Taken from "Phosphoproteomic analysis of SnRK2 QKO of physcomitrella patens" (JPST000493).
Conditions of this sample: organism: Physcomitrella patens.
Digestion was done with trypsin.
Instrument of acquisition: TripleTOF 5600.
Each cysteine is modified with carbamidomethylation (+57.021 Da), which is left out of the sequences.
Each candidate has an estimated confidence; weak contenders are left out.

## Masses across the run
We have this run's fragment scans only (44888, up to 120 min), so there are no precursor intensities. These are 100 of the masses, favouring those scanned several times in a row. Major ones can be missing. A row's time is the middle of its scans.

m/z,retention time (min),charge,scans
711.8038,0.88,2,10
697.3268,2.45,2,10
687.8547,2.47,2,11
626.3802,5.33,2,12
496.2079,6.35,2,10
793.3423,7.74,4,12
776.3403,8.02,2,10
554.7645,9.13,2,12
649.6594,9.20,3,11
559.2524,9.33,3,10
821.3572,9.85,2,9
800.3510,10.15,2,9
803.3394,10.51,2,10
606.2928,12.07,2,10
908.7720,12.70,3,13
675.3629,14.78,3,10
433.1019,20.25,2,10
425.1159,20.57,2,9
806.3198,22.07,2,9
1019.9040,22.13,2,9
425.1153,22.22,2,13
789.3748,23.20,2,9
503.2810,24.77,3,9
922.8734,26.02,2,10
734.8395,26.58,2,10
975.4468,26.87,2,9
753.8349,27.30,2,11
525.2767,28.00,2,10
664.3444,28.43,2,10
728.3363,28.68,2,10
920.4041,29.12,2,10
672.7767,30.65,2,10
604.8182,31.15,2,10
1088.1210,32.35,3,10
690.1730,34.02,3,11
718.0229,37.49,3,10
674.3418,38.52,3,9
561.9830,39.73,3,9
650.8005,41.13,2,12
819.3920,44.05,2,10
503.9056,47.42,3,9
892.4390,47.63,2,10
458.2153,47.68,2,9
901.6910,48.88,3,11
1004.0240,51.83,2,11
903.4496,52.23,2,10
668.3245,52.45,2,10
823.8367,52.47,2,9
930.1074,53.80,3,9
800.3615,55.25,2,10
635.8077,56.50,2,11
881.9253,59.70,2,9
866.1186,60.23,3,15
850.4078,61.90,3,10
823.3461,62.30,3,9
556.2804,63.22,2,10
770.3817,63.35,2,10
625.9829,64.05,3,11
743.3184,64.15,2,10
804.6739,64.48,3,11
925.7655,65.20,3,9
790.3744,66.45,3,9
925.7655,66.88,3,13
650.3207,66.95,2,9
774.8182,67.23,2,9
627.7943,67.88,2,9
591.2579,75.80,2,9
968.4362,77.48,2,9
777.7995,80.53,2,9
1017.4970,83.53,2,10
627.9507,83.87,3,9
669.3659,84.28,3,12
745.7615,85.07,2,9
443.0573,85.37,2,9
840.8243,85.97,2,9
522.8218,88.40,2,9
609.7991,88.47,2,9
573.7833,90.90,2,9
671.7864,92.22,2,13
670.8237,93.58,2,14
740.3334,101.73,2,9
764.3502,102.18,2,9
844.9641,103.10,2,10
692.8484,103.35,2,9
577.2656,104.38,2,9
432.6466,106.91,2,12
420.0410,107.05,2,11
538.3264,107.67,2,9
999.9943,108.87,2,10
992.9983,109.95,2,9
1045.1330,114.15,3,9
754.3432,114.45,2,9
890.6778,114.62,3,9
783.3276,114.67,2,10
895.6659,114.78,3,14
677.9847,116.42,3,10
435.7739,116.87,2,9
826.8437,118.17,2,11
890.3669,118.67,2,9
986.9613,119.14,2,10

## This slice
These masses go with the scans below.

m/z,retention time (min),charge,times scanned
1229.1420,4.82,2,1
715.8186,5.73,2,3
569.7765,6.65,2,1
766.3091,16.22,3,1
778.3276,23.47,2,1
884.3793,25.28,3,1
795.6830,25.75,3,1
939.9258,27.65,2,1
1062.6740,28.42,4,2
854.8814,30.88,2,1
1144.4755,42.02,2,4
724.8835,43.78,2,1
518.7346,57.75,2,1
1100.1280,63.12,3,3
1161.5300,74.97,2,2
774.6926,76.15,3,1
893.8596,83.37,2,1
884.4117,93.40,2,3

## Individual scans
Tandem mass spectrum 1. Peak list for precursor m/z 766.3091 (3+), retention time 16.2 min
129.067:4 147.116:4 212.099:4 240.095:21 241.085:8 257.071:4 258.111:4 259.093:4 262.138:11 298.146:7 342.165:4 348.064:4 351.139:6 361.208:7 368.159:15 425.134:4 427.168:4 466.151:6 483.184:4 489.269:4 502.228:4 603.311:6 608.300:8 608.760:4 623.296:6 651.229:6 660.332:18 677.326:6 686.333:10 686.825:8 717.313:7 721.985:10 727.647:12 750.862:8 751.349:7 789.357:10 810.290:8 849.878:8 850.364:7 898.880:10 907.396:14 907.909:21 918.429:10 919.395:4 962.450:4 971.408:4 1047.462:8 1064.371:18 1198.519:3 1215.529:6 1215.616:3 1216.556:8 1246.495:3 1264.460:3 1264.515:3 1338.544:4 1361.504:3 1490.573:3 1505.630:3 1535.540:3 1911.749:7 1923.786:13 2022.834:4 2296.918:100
Interpreted peaks: 147.116 -> y1+, 240.095 -> b2-H2O+, 241.085 -> b2-NH3+, 258.111 -> b2+, 259.093 -> internal-EE, 262.138 -> y2+, 361.208 -> y3+, 368.159 -> b3-H2O+, 483.184 -> b4-H2O+, 489.269 -> y4+, 603.311 -> y5+, 660.332 -> y6+, 677.326 -> y12-H2O++, 686.333 -> y12++, 750.862 -> y13++, 810.290 -> b13-H2O++, 849.878 -> y15-H3PO4++, 898.880 -> y15++, 907.396 -> y16-H3PO4++, 918.429 -> y8+, 971.408 -> y17-H3PO4++, 1047.462 -> y9+, 1064.371 -> b8-H2O+, 1198.519 -> y11-NH3+, 1215.529 -> y11+, 1361.504 -> b11-H2O+, 1911.749 -> y16+, 2296.918 -> p+
Match: EQQDS[Phospho]EERPAEEEGNQVDK
Match confidence: very high

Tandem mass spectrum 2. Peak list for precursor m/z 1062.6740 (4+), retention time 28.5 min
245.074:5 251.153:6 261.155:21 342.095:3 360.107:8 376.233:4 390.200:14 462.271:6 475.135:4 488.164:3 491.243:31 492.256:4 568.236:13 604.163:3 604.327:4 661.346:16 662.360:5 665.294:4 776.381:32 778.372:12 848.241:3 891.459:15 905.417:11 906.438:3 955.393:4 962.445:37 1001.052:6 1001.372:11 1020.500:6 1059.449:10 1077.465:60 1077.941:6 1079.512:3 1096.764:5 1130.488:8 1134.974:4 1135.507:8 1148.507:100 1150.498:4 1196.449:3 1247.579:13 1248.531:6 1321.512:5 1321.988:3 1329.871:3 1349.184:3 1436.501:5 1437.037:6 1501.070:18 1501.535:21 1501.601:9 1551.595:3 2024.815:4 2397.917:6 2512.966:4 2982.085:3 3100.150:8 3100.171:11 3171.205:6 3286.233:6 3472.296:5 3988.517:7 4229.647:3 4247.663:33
Interpreted peaks: 251.153 -> b2+, 261.155 -> y3+, 342.095 -> internal-DDE-H2O, 360.107 -> internal-DDE, 390.200 -> y4+, 491.243 -> y5+, 568.236 -> b5+, 604.327 -> y6+, 661.346 -> y7+, 665.294 -> b6+, 776.381 -> y8+, 778.372 -> b7+, 891.459 -> b8+, 905.417 -> y9+, 955.393 -> b17++, 962.445 -> y10+, 1001.052 -> b26+++, 1020.500 -> b9+, 1059.449 -> y11-H2O+, 1077.465 -> y11+, 1130.488 -> y12-H2O+, 1135.507 -> b10+, 1148.507 -> y12+, 1196.449 -> b32+++, 1247.579 -> y13+, 1321.512 -> b23++, 1329.871 -> b36+++, 1501.070 -> b26++, 2024.815 -> b18+, 2397.917 -> b21+, 2512.966 -> b22+, 3100.171 -> b27+, 3171.205 -> b28+, 3286.233 -> b29+, 3472.296 -> b31+, 4247.663 -> p+
Match: LHSDDPIIEDGKDDDDEDEDEDEDDEVADGEDGLTEGGK
Match confidence: very high

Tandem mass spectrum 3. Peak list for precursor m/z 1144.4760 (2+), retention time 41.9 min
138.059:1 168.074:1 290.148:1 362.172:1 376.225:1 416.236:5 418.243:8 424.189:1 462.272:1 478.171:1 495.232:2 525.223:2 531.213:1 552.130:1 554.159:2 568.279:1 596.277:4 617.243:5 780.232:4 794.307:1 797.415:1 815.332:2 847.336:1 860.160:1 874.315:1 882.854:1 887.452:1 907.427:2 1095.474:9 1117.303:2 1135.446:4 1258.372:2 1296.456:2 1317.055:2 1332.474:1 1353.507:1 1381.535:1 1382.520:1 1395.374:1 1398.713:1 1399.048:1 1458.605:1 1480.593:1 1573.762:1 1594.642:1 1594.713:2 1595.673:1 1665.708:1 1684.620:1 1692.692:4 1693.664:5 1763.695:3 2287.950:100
Interpreted peaks: 290.148 -> y2+, 362.172 -> b3+, 568.279 -> a5+, 596.277 -> b5+, 907.427 -> b8+, 1095.474 -> p-H3PO4++, 1135.446 -> y10-NH3+, 1381.535 -> y13+, 1480.593 -> y14+, 1594.713 -> y16-H3PO4+, 1692.692 -> y16+, 1763.695 -> y17+, 2287.950 -> p+
Match: TPYYAPDVGDGGLS[Phospho]PTPDDDR
Match confidence: low
Competing matches: TPYYAPDVGDGGLSPT[Phospho]PDDDR [low]
Too few site-determining ions to place the modification firmly.

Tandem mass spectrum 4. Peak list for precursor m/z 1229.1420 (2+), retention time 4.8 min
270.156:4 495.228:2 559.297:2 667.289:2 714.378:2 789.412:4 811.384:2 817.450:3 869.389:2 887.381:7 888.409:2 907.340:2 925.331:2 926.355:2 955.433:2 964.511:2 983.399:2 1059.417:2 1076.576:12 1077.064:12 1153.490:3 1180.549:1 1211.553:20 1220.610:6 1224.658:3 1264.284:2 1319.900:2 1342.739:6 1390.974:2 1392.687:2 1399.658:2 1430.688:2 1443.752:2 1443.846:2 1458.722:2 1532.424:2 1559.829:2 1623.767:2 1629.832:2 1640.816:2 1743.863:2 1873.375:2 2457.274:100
Interpreted peaks: 714.378 -> b7+, 811.384 -> b8-NH3+, 817.450 -> y9+, 964.511 -> y10+, 1076.576 -> y22++, 1220.610 -> p-NH3++, 1342.739 -> y14+, 1623.767 -> b16-NH3+, 1629.832 -> y17+, 1640.816 -> b16+, 1743.863 -> y18+, 2457.274 -> p+
Match: GFTPPTLNADTPAPIFGGSTGGLLR
Match confidence: high

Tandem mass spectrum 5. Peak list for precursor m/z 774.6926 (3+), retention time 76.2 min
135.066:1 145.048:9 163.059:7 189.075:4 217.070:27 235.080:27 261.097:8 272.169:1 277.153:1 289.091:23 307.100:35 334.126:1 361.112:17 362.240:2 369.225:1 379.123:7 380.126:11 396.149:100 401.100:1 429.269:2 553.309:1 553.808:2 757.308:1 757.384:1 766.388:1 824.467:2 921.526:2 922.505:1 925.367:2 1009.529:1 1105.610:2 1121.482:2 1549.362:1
Interpreted peaks: 272.169 -> y2+, 369.225 -> y3+, 553.309 -> y11++, 553.808 -> y11++ 13C, 824.467 -> y8+, 921.526 -> y9+, 1105.610 -> y11+
Match: SSSSASALMDLS[Phospho]PSPPTSAVPPR
Match confidence: very low
Competing matches: S[Phospho]SSSASALMDLSPSPPTSAVPPR [very low]; SSSSAS[Phospho]ALMDLSPSPPTSAVPPR [very low]
Too few site-determining ions to place the modification firmly.

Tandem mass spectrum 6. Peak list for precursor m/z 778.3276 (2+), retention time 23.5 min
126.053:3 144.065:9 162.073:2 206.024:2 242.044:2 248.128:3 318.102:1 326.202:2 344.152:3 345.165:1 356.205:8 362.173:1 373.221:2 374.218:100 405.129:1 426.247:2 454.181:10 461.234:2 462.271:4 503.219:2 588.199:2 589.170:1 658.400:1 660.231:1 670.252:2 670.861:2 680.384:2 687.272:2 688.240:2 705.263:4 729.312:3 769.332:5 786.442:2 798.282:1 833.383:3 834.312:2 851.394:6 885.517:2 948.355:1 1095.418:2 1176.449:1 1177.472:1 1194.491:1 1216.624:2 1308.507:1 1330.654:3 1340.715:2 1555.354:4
Interpreted peaks: 248.128 -> y2+, 344.152 -> y3-H2O+, 362.173 -> y3+, 405.129 -> b4+, 461.234 -> y4+, 588.199 -> b6-H2O+, 589.170 -> b6-NH3+, 688.240 -> b7-NH3+, 705.263 -> b7+, 769.332 -> p-H2O++, 833.383 -> y7-H2O+, 834.312 -> b8+, 851.394 -> y7+, 948.355 -> b9+, 1095.418 -> b10+, 1177.472 -> b11-NH3+, 1194.491 -> b11+
Match: SDDSSNVENFVNTQ
Match confidence: very high

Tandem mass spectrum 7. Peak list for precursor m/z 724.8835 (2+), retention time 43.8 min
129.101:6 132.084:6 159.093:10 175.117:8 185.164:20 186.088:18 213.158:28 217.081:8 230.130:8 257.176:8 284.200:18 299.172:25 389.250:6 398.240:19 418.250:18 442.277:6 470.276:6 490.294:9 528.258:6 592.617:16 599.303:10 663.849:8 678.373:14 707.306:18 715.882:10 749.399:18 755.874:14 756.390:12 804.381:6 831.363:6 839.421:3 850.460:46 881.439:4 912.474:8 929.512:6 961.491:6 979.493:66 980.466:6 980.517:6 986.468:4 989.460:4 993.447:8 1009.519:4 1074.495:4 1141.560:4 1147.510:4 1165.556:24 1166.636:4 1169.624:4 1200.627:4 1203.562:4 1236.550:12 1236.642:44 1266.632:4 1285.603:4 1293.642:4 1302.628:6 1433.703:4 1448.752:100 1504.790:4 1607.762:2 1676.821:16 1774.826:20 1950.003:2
Interpreted peaks: 129.101 -> y1-H2O+, 159.093 -> W immonium, 185.164 -> a2+, 213.158 -> b2+, 284.200 -> b3+, 470.276 -> b4+, 490.294 -> y4+, 678.373 -> y6+, 715.882 -> p-H2O++, 749.399 -> y7+, 850.460 -> y8+, 961.491 -> y9-H2O+, 979.493 -> y9+, 1165.556 -> y10+
Match: VLAWETASTTEIK
Match confidence: very high

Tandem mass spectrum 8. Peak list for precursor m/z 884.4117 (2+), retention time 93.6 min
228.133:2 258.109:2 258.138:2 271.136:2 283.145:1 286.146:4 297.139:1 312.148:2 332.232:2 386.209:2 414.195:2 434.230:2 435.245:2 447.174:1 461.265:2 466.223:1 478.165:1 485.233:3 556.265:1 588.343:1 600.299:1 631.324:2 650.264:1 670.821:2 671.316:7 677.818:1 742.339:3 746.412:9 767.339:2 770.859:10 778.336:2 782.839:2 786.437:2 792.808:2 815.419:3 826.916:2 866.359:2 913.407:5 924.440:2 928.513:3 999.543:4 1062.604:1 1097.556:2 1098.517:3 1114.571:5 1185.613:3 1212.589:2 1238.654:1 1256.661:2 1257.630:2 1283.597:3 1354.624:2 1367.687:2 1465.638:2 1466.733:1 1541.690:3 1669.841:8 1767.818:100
Interpreted peaks: 258.109 -> internal-AAD, 332.232 -> y3+, 414.195 -> b4+, 461.265 -> y4+, 485.233 -> b5+, 556.265 -> b6+, 600.299 -> internal-PSTEGK, 677.818 -> y13++, 742.339 -> b8+, 746.412 -> y7+, 815.419 -> y8-H3PO4+, 913.407 -> y8+, 924.440 -> b10-H3PO4+, 928.513 -> y9-H3PO4+, 999.543 -> y10-H3PO4+, 1114.571 -> y11-H3PO4+, 1185.613 -> y12-H3PO4+, 1256.661 -> y13-H3PO4+, 1283.597 -> y12+, 1354.624 -> y13+, 1465.638 -> y14-NH3+, 1767.818 -> p+
Match: DAVQAADAIS[Phospho]PSTEGKK
Match confidence: very high

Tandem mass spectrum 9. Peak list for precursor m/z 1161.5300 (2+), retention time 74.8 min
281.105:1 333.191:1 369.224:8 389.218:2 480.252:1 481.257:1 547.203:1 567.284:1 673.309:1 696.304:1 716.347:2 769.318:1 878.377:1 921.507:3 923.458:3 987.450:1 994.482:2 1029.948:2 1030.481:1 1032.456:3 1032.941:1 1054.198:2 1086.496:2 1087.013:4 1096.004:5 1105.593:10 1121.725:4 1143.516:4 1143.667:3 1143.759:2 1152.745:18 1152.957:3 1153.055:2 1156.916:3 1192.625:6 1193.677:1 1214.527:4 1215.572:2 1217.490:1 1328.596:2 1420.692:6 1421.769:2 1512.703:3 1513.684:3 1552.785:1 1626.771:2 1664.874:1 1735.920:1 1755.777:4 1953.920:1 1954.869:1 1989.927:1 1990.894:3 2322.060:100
Interpreted peaks: 369.224 -> y3+, 673.309 -> b8-H3PO4+, 921.507 -> y9+, 1032.456 -> b11-H3PO4+, 1105.593 -> y11+, 1192.625 -> y12+, 1217.490 -> b12+, 1664.874 -> y16+, 1735.920 -> y17+, 2322.060 -> p+
Match: S[Phospho]SSSASALMDLSPSPPTSAVPPR
Match confidence: low
Competing matches: SSSS[Phospho]ASALMDLSPSPPTSAVPPR [very low]; SSSSAS[Phospho]ALMDLSPSPPTSAVPPR [very low]; SSS[Phospho]SASALMDLSPSPPTSAVPPR [very low]
Too few site-determining ions to place the modification firmly.

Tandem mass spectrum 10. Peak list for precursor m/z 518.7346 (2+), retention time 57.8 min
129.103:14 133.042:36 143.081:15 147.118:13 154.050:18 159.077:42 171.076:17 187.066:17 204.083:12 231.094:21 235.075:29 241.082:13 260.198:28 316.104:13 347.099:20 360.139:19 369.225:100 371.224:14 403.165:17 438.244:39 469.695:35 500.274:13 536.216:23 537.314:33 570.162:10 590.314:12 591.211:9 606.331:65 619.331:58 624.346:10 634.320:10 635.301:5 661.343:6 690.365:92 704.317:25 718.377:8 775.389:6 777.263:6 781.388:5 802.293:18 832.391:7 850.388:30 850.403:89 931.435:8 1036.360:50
Interpreted peaks: 129.103 -> y1-H2O+, 133.042 -> C(cam) immonium, 159.077 -> a2+, 260.198 -> y2+, 347.099 -> b3+, 360.139 -> internal-TEE, 371.224 -> y3-H2O+, 500.274 -> y4-H2O+, 619.331 -> y5+, 690.365 -> y6+, 777.263 -> b7+, 832.391 -> y7-H2O+, 850.403 -> y7+
Match: DACATEELK
Match confidence: very high

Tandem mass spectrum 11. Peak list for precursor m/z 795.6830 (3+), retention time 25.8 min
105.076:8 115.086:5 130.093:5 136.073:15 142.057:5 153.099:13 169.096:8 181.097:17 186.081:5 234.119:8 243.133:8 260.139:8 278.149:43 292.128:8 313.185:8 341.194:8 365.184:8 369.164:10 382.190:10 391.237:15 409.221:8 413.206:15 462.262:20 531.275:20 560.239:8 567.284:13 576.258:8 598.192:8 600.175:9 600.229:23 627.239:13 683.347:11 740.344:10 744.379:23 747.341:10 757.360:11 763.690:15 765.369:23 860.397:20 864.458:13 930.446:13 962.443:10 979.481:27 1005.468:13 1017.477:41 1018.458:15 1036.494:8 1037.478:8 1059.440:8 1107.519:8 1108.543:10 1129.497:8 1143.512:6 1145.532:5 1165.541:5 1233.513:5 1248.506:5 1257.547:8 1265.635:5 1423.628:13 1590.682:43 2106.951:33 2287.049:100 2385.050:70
Interpreted peaks: 181.097 -> b2-H3PO4+, 278.149 -> b3-H3PO4+, 365.184 -> b4-H3PO4+, 391.237 -> y3+, 413.206 -> internal-PTVD, 567.284 -> b6-H3PO4+, 744.379 -> y6+, 864.458 -> b9-H3PO4+, 930.446 -> y8+, 962.443 -> b9+, 979.481 -> b10-H3PO4+, 1005.468 -> y18++, 1017.477 -> y9+, 1059.440 -> b10-H2O+, 1145.532 -> y10+, 1423.628 -> y12+, 2106.951 -> y19+, 2385.050 -> p+
Match: T[Phospho]PPSTTPTVDYQSADSEHLMK
Match confidence: very high

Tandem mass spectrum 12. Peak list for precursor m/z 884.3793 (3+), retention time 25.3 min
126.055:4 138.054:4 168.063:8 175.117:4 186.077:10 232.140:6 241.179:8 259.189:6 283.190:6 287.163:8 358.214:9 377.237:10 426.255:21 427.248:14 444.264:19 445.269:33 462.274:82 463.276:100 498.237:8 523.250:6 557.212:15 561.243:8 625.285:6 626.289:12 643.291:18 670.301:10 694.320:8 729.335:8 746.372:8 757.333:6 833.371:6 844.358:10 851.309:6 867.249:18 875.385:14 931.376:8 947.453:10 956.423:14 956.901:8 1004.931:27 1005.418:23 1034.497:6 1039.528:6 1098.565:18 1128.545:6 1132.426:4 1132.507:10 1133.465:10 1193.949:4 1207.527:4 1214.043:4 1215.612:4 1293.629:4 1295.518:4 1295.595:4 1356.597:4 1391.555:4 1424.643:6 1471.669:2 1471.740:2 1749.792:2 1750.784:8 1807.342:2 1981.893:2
Interpreted peaks: 175.117 -> y1+, 232.140 -> y2+, 557.212 -> y5+, 625.285 -> b6-H2O+, 626.289 -> b6-NH3+, 670.301 -> y6+, 746.372 -> y8-H3PO4+, 757.333 -> y7+, 844.358 -> y8+, 931.376 -> y9+, 947.453 -> y10-H3PO4+, 1004.931 -> y19++, 1034.497 -> y11-H3PO4+, 1128.545 -> b11+, 1295.518 -> y12+, 1356.597 -> b13+, 1391.555 -> y13-H2O+
Match: LNQGETPPGSFNNYSNSSSLASS[Phospho]GR
Match confidence: low
Competing matches: LNQGETPPGSFNNYSNSSSLAS[Phospho]SGR [very low]
Too few site-determining ions to place the modification firmly.

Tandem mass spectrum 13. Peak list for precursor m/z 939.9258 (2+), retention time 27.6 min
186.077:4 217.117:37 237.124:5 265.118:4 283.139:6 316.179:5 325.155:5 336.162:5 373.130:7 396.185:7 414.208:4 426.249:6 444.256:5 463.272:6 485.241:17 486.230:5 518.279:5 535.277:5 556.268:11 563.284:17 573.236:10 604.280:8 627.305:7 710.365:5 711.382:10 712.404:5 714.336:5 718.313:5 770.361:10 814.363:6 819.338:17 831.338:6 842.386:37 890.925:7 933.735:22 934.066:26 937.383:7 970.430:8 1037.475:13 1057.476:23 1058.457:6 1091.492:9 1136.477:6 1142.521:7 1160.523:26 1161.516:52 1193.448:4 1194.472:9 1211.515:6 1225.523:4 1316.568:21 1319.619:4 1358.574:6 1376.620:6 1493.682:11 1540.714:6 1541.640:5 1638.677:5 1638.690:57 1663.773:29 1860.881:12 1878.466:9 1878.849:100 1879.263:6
Interpreted peaks: 237.124 -> a2+, 265.118 -> b2+, 373.130 -> y3+, 563.284 -> b5+, 842.386 -> y8+, 1037.475 -> b9+, 1057.476 -> y10+, 1316.568 -> y12+, 1376.620 -> b13-NH3+, 1878.849 -> p+
Match: TYANICVSQPTASICHG
Match confidence: high

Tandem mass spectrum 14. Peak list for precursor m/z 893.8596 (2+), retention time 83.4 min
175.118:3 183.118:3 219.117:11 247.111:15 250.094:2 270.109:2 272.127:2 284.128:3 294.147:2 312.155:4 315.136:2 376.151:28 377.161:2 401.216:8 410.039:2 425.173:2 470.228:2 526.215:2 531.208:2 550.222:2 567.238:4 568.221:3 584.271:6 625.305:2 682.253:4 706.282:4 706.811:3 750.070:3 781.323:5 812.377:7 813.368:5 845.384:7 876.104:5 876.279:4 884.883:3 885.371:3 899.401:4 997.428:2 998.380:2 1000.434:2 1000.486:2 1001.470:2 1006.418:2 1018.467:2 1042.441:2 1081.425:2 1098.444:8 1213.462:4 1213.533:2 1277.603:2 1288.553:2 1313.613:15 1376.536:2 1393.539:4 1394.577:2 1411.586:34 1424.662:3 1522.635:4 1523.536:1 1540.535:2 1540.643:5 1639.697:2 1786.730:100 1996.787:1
Interpreted peaks: 175.118 -> y1+, 219.117 -> a2+, 247.111 -> b2+, 312.155 -> b3-CH4SO+, 376.151 -> b3+, 401.216 -> y3+, 470.228 -> y4-H3PO4+, 568.221 -> y4+, 584.271 -> y5-H3PO4+, 682.253 -> y5+, 706.282 -> y12++, 781.323 -> y6+, 812.377 -> y7-H3PO4+, 813.368 -> b8-CH4SO+, 1000.486 -> y9-H3PO4+, 1006.418 -> b9+, 1081.425 -> y9-NH3+, 1098.444 -> y9+, 1213.462 -> y10+, 1288.553 -> b12-H3PO4+, 1313.613 -> y12-H3PO4+, 1393.539 -> y12-H2O+, 1411.586 -> y12+, 1522.635 -> y13-H2O+, 1540.643 -> y13+, 1639.697 -> y14+, 1786.730 -> p+
Match: M[Oxidation]VEPTDTSEVNS[Phospho]PER
Match confidence: very high

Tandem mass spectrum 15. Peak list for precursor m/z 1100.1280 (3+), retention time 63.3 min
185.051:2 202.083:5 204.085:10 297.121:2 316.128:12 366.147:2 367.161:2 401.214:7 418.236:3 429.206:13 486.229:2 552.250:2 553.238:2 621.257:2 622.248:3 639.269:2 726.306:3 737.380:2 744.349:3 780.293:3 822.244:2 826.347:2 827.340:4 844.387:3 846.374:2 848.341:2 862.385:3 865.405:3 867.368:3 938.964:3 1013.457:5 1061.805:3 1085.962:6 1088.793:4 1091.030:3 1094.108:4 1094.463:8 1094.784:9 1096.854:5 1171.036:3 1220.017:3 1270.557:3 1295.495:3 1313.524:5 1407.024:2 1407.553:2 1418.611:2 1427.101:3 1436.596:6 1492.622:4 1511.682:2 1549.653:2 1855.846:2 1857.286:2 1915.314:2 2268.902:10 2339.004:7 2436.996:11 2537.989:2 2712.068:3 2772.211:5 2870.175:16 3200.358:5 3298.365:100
Interpreted peaks: 202.083 -> b2+, 316.128 -> b3+, 401.214 -> a4+, 429.206 -> b4+, 486.229 -> b5+, 844.387 -> b9-H2O+, 862.385 -> b9+, 865.405 -> y6+, 1013.457 -> b11-NH3+, 1085.962 -> y18-H3PO4++, 1094.108 -> p-H2O+++, 1094.463 -> p-NH3+++, 1549.653 -> b15-NH3+, 2268.902 -> y18+, 2339.004 -> y20-H3PO4+, 2436.996 -> y20+, 2537.989 -> y21+, 2712.068 -> y23+, 2772.211 -> y25-H3PO4+, 2870.175 -> y25+, 3298.365 -> p+
Match: SNNIGTSSTPAPYM[Oxidation]EGNS[Phospho]DDVSLNFEHYR
Match confidence: low
Competing matches: SNNIGTSSTPAPYM[Oxidation]EGNSDDVS[Phospho]LNFEHYR [low]
Too few site-determining ions to place the modification firmly.

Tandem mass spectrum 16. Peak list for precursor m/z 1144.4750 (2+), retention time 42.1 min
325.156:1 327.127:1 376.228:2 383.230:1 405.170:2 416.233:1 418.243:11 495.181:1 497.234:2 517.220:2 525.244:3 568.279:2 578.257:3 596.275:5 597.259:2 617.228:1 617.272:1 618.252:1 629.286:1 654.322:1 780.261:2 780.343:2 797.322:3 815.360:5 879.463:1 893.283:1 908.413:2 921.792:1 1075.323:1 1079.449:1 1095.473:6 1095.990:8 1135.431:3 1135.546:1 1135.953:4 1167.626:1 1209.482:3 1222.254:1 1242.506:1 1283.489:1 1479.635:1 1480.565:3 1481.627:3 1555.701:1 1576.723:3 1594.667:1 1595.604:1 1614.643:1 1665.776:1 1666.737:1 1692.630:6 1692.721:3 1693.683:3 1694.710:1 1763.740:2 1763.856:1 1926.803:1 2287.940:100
Interpreted peaks: 405.170 -> y3+, 525.244 -> b4+, 568.279 -> a5+, 578.257 -> b5-H2O+, 596.275 -> b5+, 815.360 -> y7+, 1079.449 -> b10+, 1095.473 -> p-H3PO4++, 1135.431 -> y10-NH3+, 1135.953 -> p-NH3++, 1209.482 -> y11+, 1594.667 -> y16-H3PO4+, 1595.604 -> y15+, 1665.776 -> y17-H3PO4+, 1763.740 -> y17+, 1926.803 -> y18+, 2287.940 -> p+
Match: TPYYAPDVGDGGLS[Phospho]PTPDDDR
Match confidence: high

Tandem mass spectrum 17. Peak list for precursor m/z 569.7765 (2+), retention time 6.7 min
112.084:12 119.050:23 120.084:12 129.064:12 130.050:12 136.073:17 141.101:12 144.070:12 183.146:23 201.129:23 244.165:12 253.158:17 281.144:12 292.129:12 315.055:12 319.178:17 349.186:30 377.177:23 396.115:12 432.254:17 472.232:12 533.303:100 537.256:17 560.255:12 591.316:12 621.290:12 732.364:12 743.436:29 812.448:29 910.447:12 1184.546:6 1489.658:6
Interpreted peaks: 319.178 -> y3+, 396.115 -> b3+, 432.254 -> y4+, 533.303 -> y5+, 743.436 -> y7+, 812.448 -> y8-H3PO4+, 910.447 -> y8+
Match: EVS[Phospho]PITLSGR
Match confidence: very high

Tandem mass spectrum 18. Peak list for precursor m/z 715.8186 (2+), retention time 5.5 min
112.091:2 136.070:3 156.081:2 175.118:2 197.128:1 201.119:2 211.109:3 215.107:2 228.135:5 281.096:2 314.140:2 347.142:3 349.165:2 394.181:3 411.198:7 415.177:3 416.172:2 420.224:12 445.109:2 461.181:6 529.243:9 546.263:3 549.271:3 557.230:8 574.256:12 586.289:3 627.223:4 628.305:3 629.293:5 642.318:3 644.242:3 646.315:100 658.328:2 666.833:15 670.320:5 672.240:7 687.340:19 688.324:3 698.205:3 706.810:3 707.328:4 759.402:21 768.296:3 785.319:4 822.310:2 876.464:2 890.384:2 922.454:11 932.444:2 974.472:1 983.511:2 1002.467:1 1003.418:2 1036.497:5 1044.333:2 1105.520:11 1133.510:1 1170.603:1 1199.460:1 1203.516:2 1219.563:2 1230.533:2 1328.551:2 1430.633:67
Interpreted peaks: 175.118 -> y1+, 211.109 -> b2-NH3+, 228.135 -> b2+, 411.198 -> b4-H3PO4+, 420.224 -> y4+, 445.109 -> internal-S[Phospho]NY, 549.271 -> y5+, 574.256 -> b5-H3PO4+, 628.305 -> y6-H2O+, 629.293 -> y6-NH3+, 644.242 -> a5+, 646.315 -> y6+, 666.833 -> p-H3PO4++, 672.240 -> b5+, 687.340 -> b6-H3PO4+, 706.810 -> p-H2O++, 759.402 -> y7+, 768.296 -> b6-NH3+, 785.319 -> b6+, 922.454 -> y8+, 1036.497 -> y9+, 1105.520 -> y10-H3PO4+, 1203.516 -> y10+, 1219.563 -> y11-H3PO4+, 1430.633 -> p+
Match: LNS[Phospho]NYLPESTGR
Match confidence: very high

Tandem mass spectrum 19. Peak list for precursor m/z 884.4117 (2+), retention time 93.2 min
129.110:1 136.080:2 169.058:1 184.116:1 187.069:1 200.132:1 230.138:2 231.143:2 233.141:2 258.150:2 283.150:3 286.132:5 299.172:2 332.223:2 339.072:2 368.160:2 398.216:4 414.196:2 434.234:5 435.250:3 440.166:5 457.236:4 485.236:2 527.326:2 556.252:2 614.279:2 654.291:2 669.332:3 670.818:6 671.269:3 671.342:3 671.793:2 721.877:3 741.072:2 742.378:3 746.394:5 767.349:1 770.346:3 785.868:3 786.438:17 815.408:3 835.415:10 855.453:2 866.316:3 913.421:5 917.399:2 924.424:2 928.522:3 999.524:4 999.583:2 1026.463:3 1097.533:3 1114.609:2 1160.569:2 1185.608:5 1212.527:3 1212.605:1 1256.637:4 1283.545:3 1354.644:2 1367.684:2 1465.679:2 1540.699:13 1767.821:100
The same precursor as scan 8 and at about the same time. Shared peaks include that scan's b4+, b5+, y3+, y7+ and y13+.
Interpreted peaks: 169.058 -> b2-H2O+, 187.069 -> b2+, 286.132 -> b3+, 332.223 -> y3+, 414.196 -> b4+, 457.236 -> a5+, 485.236 -> b5+, 742.378 -> y15-H3PO4++, 746.394 -> y7+, 815.408 -> y8-H3PO4+, 835.415 -> p-H3PO4++, 924.424 -> b10-H3PO4+, 928.522 -> y9-H3PO4+, 999.524 -> y10-H3PO4+, 1026.463 -> y9+, 1097.533 -> y10+, 1185.608 -> y12-H3PO4+, 1212.527 -> y11+, 1256.637 -> y13-H3PO4+, 1354.644 -> y13+, 1465.679 -> y14-NH3+
Match: DAVQAADAIS[Phospho]PSTEGKK
Match confidence: very high

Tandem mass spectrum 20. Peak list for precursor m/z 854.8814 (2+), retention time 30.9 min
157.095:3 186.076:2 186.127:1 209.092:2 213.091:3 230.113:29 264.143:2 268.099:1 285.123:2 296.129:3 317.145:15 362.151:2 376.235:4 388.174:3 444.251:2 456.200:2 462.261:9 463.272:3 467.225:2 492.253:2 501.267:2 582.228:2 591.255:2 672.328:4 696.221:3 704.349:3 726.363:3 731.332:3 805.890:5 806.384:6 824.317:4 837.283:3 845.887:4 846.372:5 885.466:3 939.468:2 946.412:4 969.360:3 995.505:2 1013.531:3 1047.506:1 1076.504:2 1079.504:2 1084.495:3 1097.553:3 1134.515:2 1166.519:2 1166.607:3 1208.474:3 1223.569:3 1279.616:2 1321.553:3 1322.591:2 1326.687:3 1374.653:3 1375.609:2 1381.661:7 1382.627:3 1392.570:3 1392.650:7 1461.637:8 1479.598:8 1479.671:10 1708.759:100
Interpreted peaks: 213.091 -> y2-NH3+, 230.113 -> y2+, 285.123 -> b3-H3PO4+, 317.145 -> y3+, 501.267 -> y5+, 696.221 -> b6+, 731.332 -> b13-H2O++, 805.890 -> p-H3PO4++, 824.317 -> b7+, 845.887 -> p-H2O++, 846.372 -> p-NH3++, 1013.531 -> y9+, 1326.687 -> y12+, 1375.609 -> b12-NH3+, 1381.661 -> b13-H3PO4+, 1461.637 -> b13-H2O+, 1479.671 -> b13+, 1708.759 -> p+
Match: SQS[Phospho]PESKPTWLASPN
Match confidence: low
Competing matches: S[Phospho]QSPESKPTWLASPN [very low]
Too few site-determining ions to place the modification firmly.

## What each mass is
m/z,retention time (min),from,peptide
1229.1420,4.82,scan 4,GFTPPTLNADTPAPIFGGSTGGLLR
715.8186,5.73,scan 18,LNS[Phospho]NYLPESTGR
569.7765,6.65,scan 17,EVS[Phospho]PITLSGR
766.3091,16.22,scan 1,EQQDS[Phospho]EERPAEEEGNQVDK
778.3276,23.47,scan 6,SDDSSNVENFVNTQ
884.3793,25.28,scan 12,LNQGETPPGSFNNYSNSSSLASS[Phospho]GR (site uncertain)
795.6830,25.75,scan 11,T[Phospho]PPSTTPTVDYQSADSEHLMK
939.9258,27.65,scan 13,TYANICVSQPTASICHG
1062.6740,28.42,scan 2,LHSDDPIIEDGKDDDDEDEDEDEDDEVADGEDGLTEGGK
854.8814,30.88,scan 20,SQS[Phospho]PESKPTWLASPN (only a guess)
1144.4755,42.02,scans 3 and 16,TPYYAPDVGDGGLS[Phospho]PTPDDDR
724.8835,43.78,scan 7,VLAWETASTTEIK
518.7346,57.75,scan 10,DACATEELK
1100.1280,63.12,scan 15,SNNIGTSSTPAPYM[Oxidation]EGNS[Phospho]DDVSLNFEHYR (site uncertain)
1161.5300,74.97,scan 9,S[Phospho]SSSASALMDLSPSPPTSAVPPR (site uncertain)
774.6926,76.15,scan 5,SSSSASALMDLS[Phospho]PSPPTSAVPPR (only a guess)
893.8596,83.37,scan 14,M[Oxidation]VEPTDTSEVNS[Phospho]PER
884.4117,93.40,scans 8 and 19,DAVQAADAIS[Phospho]PSTEGKK